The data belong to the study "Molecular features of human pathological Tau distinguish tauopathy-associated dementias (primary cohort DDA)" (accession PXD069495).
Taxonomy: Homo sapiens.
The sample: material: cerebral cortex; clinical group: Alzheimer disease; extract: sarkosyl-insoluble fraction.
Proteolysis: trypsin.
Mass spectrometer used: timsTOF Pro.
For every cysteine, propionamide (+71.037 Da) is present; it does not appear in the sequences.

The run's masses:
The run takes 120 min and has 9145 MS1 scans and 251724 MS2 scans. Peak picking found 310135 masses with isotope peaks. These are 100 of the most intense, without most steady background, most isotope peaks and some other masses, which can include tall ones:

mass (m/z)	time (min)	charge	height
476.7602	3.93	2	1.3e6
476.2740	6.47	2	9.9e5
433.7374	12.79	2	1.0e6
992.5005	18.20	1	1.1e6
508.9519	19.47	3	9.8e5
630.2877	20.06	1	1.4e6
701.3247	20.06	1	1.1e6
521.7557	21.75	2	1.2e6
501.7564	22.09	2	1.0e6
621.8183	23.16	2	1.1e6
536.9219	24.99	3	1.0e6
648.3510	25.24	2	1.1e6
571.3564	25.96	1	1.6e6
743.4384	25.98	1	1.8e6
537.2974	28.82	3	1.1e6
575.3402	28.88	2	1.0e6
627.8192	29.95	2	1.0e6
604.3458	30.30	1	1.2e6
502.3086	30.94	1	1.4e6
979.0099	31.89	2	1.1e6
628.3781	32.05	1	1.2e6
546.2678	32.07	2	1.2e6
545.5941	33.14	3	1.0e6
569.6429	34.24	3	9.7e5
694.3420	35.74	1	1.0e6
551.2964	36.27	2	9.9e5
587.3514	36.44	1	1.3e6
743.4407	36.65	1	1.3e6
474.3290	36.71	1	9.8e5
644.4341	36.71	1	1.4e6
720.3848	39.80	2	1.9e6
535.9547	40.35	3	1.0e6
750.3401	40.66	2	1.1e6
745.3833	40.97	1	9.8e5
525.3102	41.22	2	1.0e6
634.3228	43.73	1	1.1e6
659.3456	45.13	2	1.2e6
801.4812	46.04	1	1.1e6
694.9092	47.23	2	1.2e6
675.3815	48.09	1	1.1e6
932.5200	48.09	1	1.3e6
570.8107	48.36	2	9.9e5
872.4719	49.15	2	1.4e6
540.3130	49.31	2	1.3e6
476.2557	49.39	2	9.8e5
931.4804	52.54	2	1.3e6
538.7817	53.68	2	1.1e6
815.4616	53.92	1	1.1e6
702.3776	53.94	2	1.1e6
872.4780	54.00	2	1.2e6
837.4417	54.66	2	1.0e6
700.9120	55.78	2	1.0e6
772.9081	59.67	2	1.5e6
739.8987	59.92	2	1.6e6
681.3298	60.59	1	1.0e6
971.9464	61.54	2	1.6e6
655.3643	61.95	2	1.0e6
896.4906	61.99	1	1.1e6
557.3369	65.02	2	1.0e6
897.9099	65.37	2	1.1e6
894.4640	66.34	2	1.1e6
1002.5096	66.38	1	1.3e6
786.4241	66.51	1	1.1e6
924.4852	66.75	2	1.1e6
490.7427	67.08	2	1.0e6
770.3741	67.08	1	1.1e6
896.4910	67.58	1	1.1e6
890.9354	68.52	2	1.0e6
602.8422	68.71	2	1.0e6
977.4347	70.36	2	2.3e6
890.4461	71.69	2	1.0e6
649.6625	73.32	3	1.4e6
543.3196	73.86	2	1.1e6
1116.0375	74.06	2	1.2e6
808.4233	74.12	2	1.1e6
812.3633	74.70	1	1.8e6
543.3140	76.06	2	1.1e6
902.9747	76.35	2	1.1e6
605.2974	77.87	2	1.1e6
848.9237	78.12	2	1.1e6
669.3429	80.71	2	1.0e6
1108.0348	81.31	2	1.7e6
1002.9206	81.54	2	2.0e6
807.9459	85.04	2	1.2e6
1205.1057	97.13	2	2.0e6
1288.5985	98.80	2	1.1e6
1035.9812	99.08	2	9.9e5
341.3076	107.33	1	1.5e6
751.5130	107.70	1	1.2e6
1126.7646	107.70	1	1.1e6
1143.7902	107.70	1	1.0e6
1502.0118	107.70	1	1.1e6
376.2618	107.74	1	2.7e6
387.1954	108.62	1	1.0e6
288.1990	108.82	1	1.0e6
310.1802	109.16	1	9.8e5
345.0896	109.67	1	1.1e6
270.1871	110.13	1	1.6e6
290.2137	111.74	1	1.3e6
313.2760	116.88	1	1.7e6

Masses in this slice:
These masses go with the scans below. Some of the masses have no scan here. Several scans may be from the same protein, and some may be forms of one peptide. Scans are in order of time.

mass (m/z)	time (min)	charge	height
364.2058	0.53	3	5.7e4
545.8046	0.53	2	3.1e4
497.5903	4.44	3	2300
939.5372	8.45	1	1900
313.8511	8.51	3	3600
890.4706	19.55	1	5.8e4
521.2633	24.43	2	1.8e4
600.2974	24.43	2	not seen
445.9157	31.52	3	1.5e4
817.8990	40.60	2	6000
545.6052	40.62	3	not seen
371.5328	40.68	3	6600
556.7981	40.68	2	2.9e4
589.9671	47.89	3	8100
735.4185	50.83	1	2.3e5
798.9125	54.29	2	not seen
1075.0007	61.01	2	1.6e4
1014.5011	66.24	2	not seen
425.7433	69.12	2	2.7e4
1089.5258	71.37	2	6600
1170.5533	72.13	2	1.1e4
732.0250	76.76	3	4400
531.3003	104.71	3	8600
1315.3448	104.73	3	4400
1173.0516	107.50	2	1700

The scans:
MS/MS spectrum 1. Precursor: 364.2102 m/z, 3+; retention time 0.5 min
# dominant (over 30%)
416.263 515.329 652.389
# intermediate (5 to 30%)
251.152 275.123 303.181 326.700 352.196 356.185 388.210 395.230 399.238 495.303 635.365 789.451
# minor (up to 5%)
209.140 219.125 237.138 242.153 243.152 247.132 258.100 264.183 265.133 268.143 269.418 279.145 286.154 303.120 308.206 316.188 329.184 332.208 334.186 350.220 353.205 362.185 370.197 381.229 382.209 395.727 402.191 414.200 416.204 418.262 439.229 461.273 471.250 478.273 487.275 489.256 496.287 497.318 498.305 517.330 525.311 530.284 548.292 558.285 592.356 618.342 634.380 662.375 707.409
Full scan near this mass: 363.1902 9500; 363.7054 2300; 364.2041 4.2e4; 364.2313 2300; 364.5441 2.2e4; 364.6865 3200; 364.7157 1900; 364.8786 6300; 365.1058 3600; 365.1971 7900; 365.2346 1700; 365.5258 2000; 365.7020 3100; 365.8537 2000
Potential peptides:
1) STLHHVLQR: 0.99
Source protein: Pyridoxal kinase (PDXK, O00764)
Matched peaks:
- 652.389: y5
- 515.329: y4
- 416.263: y3
- 635.365: y5-NH3
- 399.238: y3-NH3
- 789.451: y6
- 326.700: y5++
- 251.152: int(LH)
- 395.230: y6++
- 303.181: y2
- 388.210: int(LHH)
- 352.196: int(TLH)
- 334.186: int(TLH-H2O)
- 286.154: y2-NH3
- 487.275: int(LHHV)
- 498.305: y4-NH3
- 350.220: int(HVL)
- 242.153: int(LQ)
- 489.256: int(TLHH)
- 558.285: b5-H2O
- 497.318: y4-H2O
- 439.229: b4

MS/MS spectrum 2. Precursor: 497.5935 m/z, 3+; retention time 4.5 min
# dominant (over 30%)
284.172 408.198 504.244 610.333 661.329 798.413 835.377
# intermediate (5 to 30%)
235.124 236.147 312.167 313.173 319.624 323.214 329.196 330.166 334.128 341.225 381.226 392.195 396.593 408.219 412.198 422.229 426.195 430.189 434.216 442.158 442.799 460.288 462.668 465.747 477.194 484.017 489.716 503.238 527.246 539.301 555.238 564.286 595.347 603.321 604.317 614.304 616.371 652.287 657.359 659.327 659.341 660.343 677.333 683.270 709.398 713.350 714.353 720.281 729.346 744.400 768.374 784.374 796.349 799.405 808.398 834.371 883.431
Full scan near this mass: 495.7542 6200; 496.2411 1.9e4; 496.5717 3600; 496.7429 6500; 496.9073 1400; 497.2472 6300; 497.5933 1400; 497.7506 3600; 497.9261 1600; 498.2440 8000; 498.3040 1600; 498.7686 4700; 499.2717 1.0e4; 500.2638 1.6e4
Potential peptides:
1) HAAQVTCVAASPHK: 0.99
Source protein: Methylosome protein WDR77 (WDR77, Q9BQA1)
Matched peaks:
- 610.333: y6
- 408.198: b4
- 284.172: y2
- 381.226: y3
- 709.398: y7
- 539.301: y5

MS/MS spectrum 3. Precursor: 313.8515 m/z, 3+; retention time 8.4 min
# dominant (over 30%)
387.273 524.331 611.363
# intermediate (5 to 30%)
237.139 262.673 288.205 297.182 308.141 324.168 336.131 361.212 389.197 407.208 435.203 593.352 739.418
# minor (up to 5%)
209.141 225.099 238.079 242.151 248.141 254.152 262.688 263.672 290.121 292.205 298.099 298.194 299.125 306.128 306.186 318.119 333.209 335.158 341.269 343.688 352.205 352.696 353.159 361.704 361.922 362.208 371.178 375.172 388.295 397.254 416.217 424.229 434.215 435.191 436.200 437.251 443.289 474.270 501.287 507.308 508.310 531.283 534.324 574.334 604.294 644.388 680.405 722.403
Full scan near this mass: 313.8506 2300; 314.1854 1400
Potential peptides:
1) SIQSHVIR: 0.99
Source protein: Pyridoxal kinase (PDXK, O00764)
Matched peaks:
- 387.273: y3
- 524.331: y4
- 611.363: y5
- 288.205: y2
- 739.418: y6
- 361.212: y6-H2O++
- 324.168: int(SHV)
- 262.673: y4++
- 297.182: y5-H2O++
- 593.352: y5-H2O
- 722.403: y6-NH3
- 225.099: int(SH)
- 361.704: y6-NH3++
- 437.251: int(SHVI)
- 353.159: int(QSH)
- 507.308: y4-NH3
- 254.152: y4-NH3++
- 306.186: y5++
- 242.151: int(IQ)
- 416.217: b4

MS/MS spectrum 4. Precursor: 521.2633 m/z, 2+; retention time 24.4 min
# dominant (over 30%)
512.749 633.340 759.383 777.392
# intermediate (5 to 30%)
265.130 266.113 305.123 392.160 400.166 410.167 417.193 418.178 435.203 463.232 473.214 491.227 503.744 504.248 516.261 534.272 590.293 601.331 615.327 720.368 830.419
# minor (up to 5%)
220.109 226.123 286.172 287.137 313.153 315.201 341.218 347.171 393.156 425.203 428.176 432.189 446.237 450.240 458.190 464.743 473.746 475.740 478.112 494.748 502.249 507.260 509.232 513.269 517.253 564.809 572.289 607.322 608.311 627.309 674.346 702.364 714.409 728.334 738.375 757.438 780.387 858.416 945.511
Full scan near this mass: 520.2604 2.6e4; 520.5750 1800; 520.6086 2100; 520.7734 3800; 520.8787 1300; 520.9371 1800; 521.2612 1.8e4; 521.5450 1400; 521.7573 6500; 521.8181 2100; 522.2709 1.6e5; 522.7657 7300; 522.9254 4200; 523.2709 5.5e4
Potential peptides: no peptide assigned

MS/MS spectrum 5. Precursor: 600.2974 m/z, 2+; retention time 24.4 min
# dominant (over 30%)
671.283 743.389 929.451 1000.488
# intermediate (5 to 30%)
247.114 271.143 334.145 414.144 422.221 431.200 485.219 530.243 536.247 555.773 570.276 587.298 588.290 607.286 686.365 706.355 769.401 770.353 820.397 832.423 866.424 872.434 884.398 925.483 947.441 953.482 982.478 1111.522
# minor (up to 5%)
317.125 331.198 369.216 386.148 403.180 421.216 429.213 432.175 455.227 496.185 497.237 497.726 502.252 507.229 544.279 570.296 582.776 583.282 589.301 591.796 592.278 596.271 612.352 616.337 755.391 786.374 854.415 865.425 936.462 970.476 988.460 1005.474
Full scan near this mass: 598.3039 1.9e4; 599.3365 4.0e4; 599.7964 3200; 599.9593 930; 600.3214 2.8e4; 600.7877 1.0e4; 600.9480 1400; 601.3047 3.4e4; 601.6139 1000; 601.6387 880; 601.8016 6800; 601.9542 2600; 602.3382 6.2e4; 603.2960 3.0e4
Potential peptides:
1) AQAGEGVRPSPM: 0.99
Source protein: Pyridoxal kinase (PDXK, O00764)
Matched peaks:
- 1000.488: y10
- 929.451: y9
- 743.389: y7
- 872.434: y8
- 587.298: y5
- 953.482: b10
- 247.114: y2
- 555.773: y11-H2O++
- 686.365: y6
- 769.401: b8
- 431.200: y4
- 1111.522: y11-NH3
- 982.478: y10-H2O
- 271.143: b3
- 925.483: a10
- 334.145: y3
- 570.276: y5-NH3
- 596.271: b7-NH3
- 936.462: b10-NH3
- 854.415: y8-H2O

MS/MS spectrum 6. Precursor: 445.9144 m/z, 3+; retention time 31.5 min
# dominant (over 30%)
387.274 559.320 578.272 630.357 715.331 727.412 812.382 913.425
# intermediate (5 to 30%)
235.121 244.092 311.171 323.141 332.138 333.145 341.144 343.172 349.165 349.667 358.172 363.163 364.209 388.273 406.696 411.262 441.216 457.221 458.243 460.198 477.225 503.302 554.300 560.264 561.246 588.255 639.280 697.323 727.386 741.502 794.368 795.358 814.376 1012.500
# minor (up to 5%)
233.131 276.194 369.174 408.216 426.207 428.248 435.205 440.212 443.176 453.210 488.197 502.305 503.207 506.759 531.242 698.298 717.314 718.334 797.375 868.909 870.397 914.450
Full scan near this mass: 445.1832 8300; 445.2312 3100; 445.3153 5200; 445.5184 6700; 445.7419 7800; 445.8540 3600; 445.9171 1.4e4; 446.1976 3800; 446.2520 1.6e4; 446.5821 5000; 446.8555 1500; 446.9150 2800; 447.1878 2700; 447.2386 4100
Potential peptides:
1) LPLVTPHTQCR: 0.99
Source protein: 26S proteasome regulatory subunit 4 (PSMC1, P62191)
Matched peaks:
- 812.382: y6
- 578.272: y4
- 715.331: y5
- 913.425: y7
- 406.696: y6++
- 477.225: y3
- 794.368: y6-H2O
- 358.172: y5++
- 560.264: y4-H2O
- 561.246: y4-NH3
- 1012.500: y8
- 349.165: y2
- 795.358: y6-NH3
- 697.323: y5-H2O
- 235.121: int(PH)
- 457.221: y7++
- 332.138: y2-NH3
- 411.262: int(PLVT)
- 460.198: y3-NH3
- 408.216: y10+++
- 506.759: y8++
- 698.298: y5-NH3

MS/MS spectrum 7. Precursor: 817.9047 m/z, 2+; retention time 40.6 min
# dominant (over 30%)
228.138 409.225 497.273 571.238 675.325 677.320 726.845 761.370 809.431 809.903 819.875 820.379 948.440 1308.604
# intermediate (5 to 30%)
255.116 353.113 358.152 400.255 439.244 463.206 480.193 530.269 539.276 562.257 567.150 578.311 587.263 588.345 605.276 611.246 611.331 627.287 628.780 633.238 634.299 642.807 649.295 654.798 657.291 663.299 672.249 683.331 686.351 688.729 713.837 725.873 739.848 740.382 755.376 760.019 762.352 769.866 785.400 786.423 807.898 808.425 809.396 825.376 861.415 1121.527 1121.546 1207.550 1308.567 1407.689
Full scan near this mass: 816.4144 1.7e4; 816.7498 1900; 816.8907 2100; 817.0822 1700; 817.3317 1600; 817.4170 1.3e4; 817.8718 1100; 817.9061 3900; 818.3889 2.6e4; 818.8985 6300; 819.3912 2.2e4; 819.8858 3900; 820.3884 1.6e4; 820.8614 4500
Potential peptides:
1) INVTSTACVHEFSR: 0.99
Source protein: RAB11-binding protein RELCH (RELCH, Q9P260)
Matched peaks:
- 675.325: y5
- 1308.604: y11
- 228.138: b2
- 409.225: y3
- 948.440: y7
- 761.370: y13++
- 497.273: b5-H2O
- 605.276: b11-NH3++
- 1207.550: y10
- 861.415: b8
- 654.798: y11++
- 1407.689: y12
- 809.396: precursor-NH3++

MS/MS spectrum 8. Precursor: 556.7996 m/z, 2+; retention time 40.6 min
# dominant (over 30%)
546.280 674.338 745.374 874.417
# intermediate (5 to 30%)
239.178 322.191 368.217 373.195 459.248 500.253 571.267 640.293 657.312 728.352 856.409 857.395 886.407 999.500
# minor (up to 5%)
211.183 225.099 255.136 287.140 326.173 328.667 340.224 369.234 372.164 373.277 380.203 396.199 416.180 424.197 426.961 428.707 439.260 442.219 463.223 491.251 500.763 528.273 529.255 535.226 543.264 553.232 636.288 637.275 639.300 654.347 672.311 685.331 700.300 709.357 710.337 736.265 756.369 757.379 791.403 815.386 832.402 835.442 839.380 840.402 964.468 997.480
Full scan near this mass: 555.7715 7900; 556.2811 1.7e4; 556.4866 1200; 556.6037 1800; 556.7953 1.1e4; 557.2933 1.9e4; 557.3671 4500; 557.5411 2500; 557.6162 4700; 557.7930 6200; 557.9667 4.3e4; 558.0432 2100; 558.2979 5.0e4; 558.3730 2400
Potential peptides:
1) LPDLNTHFR: 0.95
Source protein: EVI5-like protein (EVI5L, Q96CN4)
Matched peaks:
- 674.338: y5
- 999.500: y8
- 459.248: y3
- 657.312: y5-NH3
- 322.191: y2
- 500.253: y8++
- 442.219: y3-NH3
- 396.199: b7++
- 491.251: y8-H2O++
- 654.347: b6
- 543.264: y4-NH3
- 791.403: b7
- 328.667: y5-H2O++
- 326.173: b3
- 439.260: b4

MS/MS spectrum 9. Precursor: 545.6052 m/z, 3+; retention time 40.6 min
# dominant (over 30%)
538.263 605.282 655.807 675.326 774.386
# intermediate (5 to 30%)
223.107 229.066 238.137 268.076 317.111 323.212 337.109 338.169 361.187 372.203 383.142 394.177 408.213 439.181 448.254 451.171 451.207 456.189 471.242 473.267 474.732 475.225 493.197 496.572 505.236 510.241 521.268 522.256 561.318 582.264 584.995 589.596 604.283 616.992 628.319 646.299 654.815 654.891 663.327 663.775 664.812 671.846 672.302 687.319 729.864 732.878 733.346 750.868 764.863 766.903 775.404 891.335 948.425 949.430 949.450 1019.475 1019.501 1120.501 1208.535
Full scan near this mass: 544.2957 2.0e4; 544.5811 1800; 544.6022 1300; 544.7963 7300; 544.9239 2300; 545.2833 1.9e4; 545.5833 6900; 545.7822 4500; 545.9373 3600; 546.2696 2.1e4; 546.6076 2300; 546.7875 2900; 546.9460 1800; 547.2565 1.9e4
Potential peptides:
1) INVTSTACVHEFSR: 0.99
Source protein: RAB11-binding protein RELCH (RELCH, Q9P260)
Matched peaks:
- 675.326: y5
- 774.386: y6
- 538.263: y4
- 605.282: b11-NH3++
- 510.241: y8++
- 604.283: y10++
- 949.430: y7 isotope
- 1019.475: y8
- 948.425: y7
- 654.815: y11++
- 646.299: y11-NH3++
- 687.319: b12++
- 1120.501: y9
- 338.169: y5++

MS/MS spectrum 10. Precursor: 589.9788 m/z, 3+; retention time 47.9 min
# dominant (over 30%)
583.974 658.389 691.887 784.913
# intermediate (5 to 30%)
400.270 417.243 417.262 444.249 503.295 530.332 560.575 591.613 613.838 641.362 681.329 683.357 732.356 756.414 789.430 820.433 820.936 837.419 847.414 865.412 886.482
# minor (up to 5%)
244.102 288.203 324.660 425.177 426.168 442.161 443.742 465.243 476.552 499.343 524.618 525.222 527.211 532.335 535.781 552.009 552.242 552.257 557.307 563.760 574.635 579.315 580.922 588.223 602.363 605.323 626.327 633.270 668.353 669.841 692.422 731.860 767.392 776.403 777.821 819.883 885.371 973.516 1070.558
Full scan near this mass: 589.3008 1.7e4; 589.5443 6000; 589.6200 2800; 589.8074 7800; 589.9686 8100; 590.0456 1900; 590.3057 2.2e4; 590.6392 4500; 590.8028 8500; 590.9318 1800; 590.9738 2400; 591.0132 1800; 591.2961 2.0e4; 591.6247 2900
Potential peptides:
1) QAGEGVRPSPMQLELR: 0.99
Source protein: Pyridoxal kinase (PDXK, O00764)
Matched peaks:
- 583.974: precursor-H2O+++
- 784.913: y14++
- 658.389: y5
- 691.887: y12++
- 865.412: b9-NH3
- 820.936: y15++ isotope
- 530.332: y4
- 820.433: y15++
- 613.838: y10++
- 641.362: y5-NH3
- 681.329: b7-NH3
- 886.482: y7
- 417.243: y3
- 789.430: y6
- 732.356: b14-NH3++
- 756.414: y13++
- 426.168: b5-NH3
- 605.323: y10-NH3++
- 1070.558: y9
- 443.742: y7++
- 288.203: y2
- 776.403: y14-NH3++
- 973.516: y8
- 731.860: b14-H2O++
- 525.222: b6-NH3
- 535.781: y9++
- 425.177: b5-H2O

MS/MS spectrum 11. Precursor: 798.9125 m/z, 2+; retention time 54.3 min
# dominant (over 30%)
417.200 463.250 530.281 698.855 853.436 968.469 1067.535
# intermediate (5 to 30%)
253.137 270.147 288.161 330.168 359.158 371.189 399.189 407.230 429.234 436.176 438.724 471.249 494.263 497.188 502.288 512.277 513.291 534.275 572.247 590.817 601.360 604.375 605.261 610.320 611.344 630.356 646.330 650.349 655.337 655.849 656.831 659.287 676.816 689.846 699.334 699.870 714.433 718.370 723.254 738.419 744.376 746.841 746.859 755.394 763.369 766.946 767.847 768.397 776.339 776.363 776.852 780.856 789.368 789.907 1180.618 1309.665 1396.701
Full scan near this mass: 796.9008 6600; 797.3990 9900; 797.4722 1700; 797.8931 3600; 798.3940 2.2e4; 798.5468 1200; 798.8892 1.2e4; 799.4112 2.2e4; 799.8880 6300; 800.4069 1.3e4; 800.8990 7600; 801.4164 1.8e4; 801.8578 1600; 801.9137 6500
Potential peptides:
1) SLSELVDDKFGTGTK: 0.99
Source protein: PH and SEC7 domain-containing protein 2 (PSD2, Q9BQI7)
Matched peaks:
- 968.469: y9
- 698.855: y13++
- 1067.535: y10
- 417.200: b4
- 853.436: y8
- 463.250: y5
- 530.281: b5
- 399.189: b4-H2O
- 590.817: y11++
- 512.277: b5-H2O
- 610.320: y6
- 1180.618: y11
- 288.161: b3
- 502.288: a5
- 789.907: precursor-H2O++
- 330.168: int(LSE)
- 655.337: y12++
- 738.419: y7
- 1396.701: y13
- 534.275: y10++
- 646.330: y12-H2O++
- 689.846: y13-H2O++
- 744.376: b7
- 755.394: y14++
- 429.234: int(SELV)
- 270.147: b3-H2O
- 1309.665: y12
- 611.344: b6-H2O
- 494.263: b9++
- 359.158: int(DDK)

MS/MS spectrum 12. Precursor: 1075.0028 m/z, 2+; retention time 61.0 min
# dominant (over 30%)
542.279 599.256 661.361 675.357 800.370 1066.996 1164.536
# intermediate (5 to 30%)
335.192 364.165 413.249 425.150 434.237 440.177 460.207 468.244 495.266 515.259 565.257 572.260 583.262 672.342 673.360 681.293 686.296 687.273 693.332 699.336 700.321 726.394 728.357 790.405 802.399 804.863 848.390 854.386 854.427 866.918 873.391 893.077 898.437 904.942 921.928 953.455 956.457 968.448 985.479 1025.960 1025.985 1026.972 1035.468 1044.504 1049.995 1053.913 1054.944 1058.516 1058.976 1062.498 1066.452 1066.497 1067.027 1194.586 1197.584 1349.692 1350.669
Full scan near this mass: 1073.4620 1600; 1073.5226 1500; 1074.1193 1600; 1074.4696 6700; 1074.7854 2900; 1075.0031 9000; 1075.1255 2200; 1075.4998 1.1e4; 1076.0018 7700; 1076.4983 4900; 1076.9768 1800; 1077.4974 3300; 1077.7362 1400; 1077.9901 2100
Potential peptides:
1) VPNNCVSSIENMENISTAR: 0.90
Source protein: RUN domain-containing protein 3A (RUNDC3A, Q59EK9)
Matched peaks:
- 599.256: b5
- 1164.536: y10
- 661.361: y6
- 854.386: b8-H2O
- 434.237: y4
- 790.405: y7
- 1066.497: precursor-NH3++
- 681.293: b6-NH3
- 968.448: b9-NH3
- 985.479: b9
Probably co-isolated: EVIAEEEPPTVTEPLPENR, charge 2, m/z 1075.04; its peaks: y4 515.259, b5 542.279, b7 800.370, b11 1194.586

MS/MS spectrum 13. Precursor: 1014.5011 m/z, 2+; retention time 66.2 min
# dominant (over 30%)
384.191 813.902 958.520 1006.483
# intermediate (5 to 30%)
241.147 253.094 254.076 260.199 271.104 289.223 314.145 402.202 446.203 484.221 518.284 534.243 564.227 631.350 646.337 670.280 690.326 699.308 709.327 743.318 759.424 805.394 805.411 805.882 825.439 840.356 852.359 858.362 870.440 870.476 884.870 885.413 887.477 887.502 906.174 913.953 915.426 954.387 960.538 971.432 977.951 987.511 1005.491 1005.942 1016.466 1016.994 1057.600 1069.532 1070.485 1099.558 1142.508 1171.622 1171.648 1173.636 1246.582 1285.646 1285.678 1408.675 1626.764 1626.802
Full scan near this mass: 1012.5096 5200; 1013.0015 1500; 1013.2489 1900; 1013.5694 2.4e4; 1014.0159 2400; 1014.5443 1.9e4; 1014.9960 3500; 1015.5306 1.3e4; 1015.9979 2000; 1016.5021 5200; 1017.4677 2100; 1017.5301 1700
Potential peptides:
1) NSSLPDENNVAQLQEELK: 0.99
Source protein: EVI5-like protein (EVI5L, Q96CN4)
Matched peaks:
- 813.902: y14++
- 384.191: b4-H2O
- 958.520: y8
- 759.424: y6
- 870.440: y15++
- 518.284: y4
- 271.104: b3-H2O
- 646.337: y5
- 1626.802: y14
- 743.318: b7
- 260.199: y2
- 887.477: y7
- 913.953: y16++
- 402.202: b4
- 1057.600: y9
- 1285.678: y11
- 954.387: b9-NH3
- 1070.485: b10
- 1005.491: precursor-H2O++
- 1171.622: y10
- 805.394: y14-NH3++

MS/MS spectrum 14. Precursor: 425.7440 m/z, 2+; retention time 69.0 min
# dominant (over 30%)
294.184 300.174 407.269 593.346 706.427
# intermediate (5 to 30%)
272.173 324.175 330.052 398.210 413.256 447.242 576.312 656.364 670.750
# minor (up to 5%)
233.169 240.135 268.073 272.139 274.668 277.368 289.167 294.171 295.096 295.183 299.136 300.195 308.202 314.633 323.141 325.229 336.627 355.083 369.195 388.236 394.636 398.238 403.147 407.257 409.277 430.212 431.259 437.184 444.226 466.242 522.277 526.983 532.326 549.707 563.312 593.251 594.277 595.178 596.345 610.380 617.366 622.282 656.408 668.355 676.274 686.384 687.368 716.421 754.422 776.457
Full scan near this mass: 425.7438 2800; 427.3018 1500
Potential peptides:
1) GSLWLFK: 0.95
Source protein: Methylosome protein WDR77 (WDR77, Q9BQA1)
Matched peaks:
- 593.346: y4
- 294.184: y2
- 407.269: y3
- 300.174: int(LW)
- 706.427: y5
- 447.242: int(WLF)
- 413.256: int(LWL)
- 576.312: y4-NH3
- 240.135: b3-H2O
- 388.236: y6-H2O++
- 444.226: b4

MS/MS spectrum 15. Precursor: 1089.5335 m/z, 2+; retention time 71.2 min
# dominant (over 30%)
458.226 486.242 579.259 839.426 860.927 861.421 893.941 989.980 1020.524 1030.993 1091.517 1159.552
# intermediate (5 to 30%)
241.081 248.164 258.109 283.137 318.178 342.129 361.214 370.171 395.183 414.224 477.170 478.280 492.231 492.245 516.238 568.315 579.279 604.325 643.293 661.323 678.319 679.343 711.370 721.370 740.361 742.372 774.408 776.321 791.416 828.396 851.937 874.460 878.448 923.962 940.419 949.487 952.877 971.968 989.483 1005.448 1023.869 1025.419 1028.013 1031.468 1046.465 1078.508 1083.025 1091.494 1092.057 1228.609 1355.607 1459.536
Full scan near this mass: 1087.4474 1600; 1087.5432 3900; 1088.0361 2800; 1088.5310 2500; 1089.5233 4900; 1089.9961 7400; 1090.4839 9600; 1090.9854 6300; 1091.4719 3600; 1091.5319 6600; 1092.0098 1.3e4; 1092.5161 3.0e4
Potential peptides:
1) TVQEPQGSMSIAASLVSEDTK: 0.99
Source protein: RAB11-binding protein RELCH (RELCH, Q9P260)
Matched peaks:
- 861.421: y8-NH3
- 579.259: y5
- 458.226: b4
- 989.980: y19++ isotope
- 860.927: y17++
- 1020.524: y10
- 989.483: y19++
- 878.448: y8
- 791.416: y7
- 940.419: b9-H2O
- 248.164: y2
- 370.171: int(PQGS)
- 740.361: b7
- 949.487: y9
- 492.231: y4

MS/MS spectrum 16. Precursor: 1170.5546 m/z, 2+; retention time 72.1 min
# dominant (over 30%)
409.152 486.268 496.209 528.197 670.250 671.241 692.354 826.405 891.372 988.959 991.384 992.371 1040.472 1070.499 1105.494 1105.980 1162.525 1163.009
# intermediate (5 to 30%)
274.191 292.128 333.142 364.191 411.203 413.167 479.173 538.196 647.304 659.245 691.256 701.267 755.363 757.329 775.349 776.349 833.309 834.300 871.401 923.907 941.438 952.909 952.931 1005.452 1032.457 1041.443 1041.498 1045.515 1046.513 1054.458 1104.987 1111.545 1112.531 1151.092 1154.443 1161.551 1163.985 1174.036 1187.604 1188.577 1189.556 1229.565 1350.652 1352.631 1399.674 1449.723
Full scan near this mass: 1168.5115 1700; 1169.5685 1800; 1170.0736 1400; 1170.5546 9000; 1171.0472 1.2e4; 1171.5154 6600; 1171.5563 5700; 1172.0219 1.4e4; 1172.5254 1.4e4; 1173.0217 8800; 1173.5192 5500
Potential peptides:
1) SLYPDAEDPQLGLDGPGEPDVR: 0.90
Source protein: PH and SEC7 domain-containing protein 2 (PSD2, Q9BQI7)
Matched peaks:
- 988.959: y19++
- 826.405: y8
- 486.268: y4
- 891.372: b8
- 1070.499: y20++
- 528.197: int(PDAED)
- 1111.545: y11
- 1449.723: y14
- 274.191: y2
- 647.304: b6
- 1161.551: precursor-H2O++
- 776.349: b7
- 1229.565: b11
- 941.438: y9
- 364.191: b3
- 413.167: int(PDAE)
- 1399.674: b13

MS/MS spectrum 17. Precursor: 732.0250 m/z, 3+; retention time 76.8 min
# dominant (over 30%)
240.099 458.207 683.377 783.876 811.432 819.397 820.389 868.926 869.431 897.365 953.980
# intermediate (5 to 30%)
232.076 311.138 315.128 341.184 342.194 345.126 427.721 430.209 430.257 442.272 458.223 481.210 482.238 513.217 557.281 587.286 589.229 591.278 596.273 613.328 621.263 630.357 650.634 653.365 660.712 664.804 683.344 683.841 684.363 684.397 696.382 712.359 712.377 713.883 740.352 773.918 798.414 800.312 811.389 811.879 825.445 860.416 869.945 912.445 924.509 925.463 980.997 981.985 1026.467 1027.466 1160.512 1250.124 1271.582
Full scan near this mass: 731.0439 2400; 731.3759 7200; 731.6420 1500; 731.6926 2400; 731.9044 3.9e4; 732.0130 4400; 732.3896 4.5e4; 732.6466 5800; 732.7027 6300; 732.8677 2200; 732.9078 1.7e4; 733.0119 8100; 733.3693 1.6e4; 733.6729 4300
Against scan 15, this peptide measures about 16.00 Da heavier. The peaks in common include that scan's b4 and b7. Moved by the same mass, divided by the ion's charge: scan 15's y17++ to 868.926.
Potential peptides:
1) TVQEPQGSM[Oxidation]SIAASLVSEDTK: 0.60
Source protein: RAB11-binding protein RELCH (RELCH, Q9P260), if the peptide is right
Matched peaks:
- 869.431: y17++ isotope
- 820.389: y16++
- 868.926: y17++
- 811.389: y16-H2O++
- 740.352: b7
- 860.416: y17-NH3++
- 811.879: y16-NH3++
- 458.223: b4
- 683.344: b6
- 712.359: a7

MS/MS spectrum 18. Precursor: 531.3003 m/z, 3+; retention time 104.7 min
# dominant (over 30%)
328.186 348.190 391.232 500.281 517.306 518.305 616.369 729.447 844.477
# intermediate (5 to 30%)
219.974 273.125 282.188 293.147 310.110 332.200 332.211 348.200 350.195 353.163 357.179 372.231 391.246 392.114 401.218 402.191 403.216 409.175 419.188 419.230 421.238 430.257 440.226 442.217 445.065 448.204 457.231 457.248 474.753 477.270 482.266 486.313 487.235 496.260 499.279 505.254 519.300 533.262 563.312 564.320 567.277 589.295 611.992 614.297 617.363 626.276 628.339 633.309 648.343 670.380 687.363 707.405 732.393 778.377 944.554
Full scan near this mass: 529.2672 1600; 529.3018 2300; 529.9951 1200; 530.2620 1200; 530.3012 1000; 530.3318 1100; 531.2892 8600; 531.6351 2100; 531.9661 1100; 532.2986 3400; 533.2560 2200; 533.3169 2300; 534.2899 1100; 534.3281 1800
Potential peptides:
1) SFLAMVVDIVQELK: 0.90
Source protein: Pyridoxal kinase (PDXK, O00764)
Matched peaks:
- 616.369: y5
- 844.477: y7
- 348.190: b3
- 391.232: a4
- 500.281: y4-NH3
- 729.447: y6
- 517.306: y4
- 328.186: int(VDI)
- 357.179: int(VQE)
- 419.230: b4
- 670.380: y12-H2O++
- 499.279: y4-H2O
- 401.218: b4-H2O
- 332.200: int(FLA)

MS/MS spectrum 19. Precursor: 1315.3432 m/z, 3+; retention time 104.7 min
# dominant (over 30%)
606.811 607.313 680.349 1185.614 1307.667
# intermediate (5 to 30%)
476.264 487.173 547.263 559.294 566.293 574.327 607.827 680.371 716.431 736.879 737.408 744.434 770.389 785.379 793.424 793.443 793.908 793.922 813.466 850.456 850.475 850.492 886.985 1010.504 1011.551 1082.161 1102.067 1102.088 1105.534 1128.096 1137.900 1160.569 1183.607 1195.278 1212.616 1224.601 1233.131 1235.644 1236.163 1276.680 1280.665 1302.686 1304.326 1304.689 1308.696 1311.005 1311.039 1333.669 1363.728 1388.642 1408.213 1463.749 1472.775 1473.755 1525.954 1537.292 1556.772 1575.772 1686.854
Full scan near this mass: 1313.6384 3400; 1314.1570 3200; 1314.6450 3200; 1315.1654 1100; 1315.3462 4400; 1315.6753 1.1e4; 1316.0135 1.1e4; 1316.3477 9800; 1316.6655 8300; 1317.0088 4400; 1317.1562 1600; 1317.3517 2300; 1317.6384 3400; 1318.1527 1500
Potential peptides:
1) IELCPPGKRFM[Oxidation]ITMVASFVAMAGQFLM[Oxidation]PGLAALCR: 0.60
Source protein: Solute carrier family 22 member 23 (SLC22A23, A1A5C7), if the peptide is right
Matched peaks:
- 680.349: b11++
- 1686.854: b14-H2O
- 1472.775: b12
- 1463.749: y13
- 1333.669: b24++

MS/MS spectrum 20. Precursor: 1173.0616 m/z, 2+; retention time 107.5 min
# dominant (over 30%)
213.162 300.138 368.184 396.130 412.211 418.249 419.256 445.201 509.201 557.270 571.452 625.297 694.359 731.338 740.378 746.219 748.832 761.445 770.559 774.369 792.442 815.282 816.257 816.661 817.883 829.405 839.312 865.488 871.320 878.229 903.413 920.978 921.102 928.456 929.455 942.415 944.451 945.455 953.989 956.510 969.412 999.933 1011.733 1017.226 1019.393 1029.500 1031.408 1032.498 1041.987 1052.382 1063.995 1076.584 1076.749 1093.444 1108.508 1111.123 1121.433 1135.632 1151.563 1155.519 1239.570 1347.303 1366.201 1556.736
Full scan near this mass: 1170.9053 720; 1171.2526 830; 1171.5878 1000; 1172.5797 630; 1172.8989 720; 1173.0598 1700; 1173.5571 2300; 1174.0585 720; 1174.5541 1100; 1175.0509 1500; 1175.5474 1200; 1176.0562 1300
Potential peptides: no reliable match

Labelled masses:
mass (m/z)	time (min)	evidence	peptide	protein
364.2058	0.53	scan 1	STLHHVLQR	PDXK
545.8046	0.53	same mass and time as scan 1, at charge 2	STLHHVLQR	PDXK
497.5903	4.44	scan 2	HAAQVTCVAASPHK	WDR77
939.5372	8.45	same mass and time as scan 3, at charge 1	SIQSHVIR	PDXK
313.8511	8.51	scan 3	SIQSHVIR	PDXK
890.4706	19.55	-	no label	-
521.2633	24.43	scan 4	no label	-
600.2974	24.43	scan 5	AQAGEGVRPSPM	PDXK
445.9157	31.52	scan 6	LPLVTPHTQCR	PSMC1
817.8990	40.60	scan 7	INVTSTACVHEFSR	RELCH
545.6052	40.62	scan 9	INVTSTACVHEFSR	RELCH
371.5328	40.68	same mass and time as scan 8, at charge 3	LPDLNTHFR	EVI5L
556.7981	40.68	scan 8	LPDLNTHFR	EVI5L
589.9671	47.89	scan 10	QAGEGVRPSPMQLELR	PDXK
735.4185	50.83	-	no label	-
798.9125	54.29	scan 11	SLSELVDDKFGTGTK	PSD2
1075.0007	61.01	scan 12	VPNNCVSSIENMENISTAR	RUNDC3A
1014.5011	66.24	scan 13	NSSLPDENNVAQLQEELK	EVI5L
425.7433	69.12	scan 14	GSLWLFK	WDR77
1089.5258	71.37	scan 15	TVQEPQGSMSIAASLVSEDTK	RELCH
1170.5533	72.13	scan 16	SLYPDAEDPQLGLDGPGEPDVR	PSD2
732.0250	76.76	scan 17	TVQEPQGSM[Oxidation]SIAASLVSEDTK (uncertain)	RELCH, if the peptide is right
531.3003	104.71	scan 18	SFLAMVVDIVQELK	PDXK
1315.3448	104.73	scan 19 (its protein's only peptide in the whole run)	IELCPPGKRFM[Oxidation]ITMVASFVAMAGQFLM[Oxidation]PGLAALCR (uncertain)	SLC22A23, if the peptide is right (rests on one peptide)
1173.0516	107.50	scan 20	no label	-

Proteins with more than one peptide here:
- Scans 1, 3, 5, 10 and 18: 5 peptides of Pyridoxal kinase (PDXK, O00764). These scans cover residues 9-16, 89-102, 261-269 and 276-292 of its 312 residues.
- Scans 2 and 14: 2 peptides of Methylosome protein WDR77 (WDR77, Q9BQA1). These scans cover residues 56-62 and 166-179 of its 342 residues.
- Scans 7, 9 and 15: 2 peptides of RAB11-binding protein RELCH (RELCH, Q9P260). These scans cover residues 847-860 and 1171-1191 of its 1216 residues. Scan 17 may belong here too.
- Scans 8 and 13: 2 peptides of EVI5-like protein (EVI5L, Q96CN4). These scans cover residues 254-262 and 492-509 of its 794 residues.
- Scans 11 and 16: 2 peptides of PH and SEC7 domain-containing protein 2 (PSD2, Q9BQI7). These scans cover residues 113-134 and 476-490 of its 771 residues.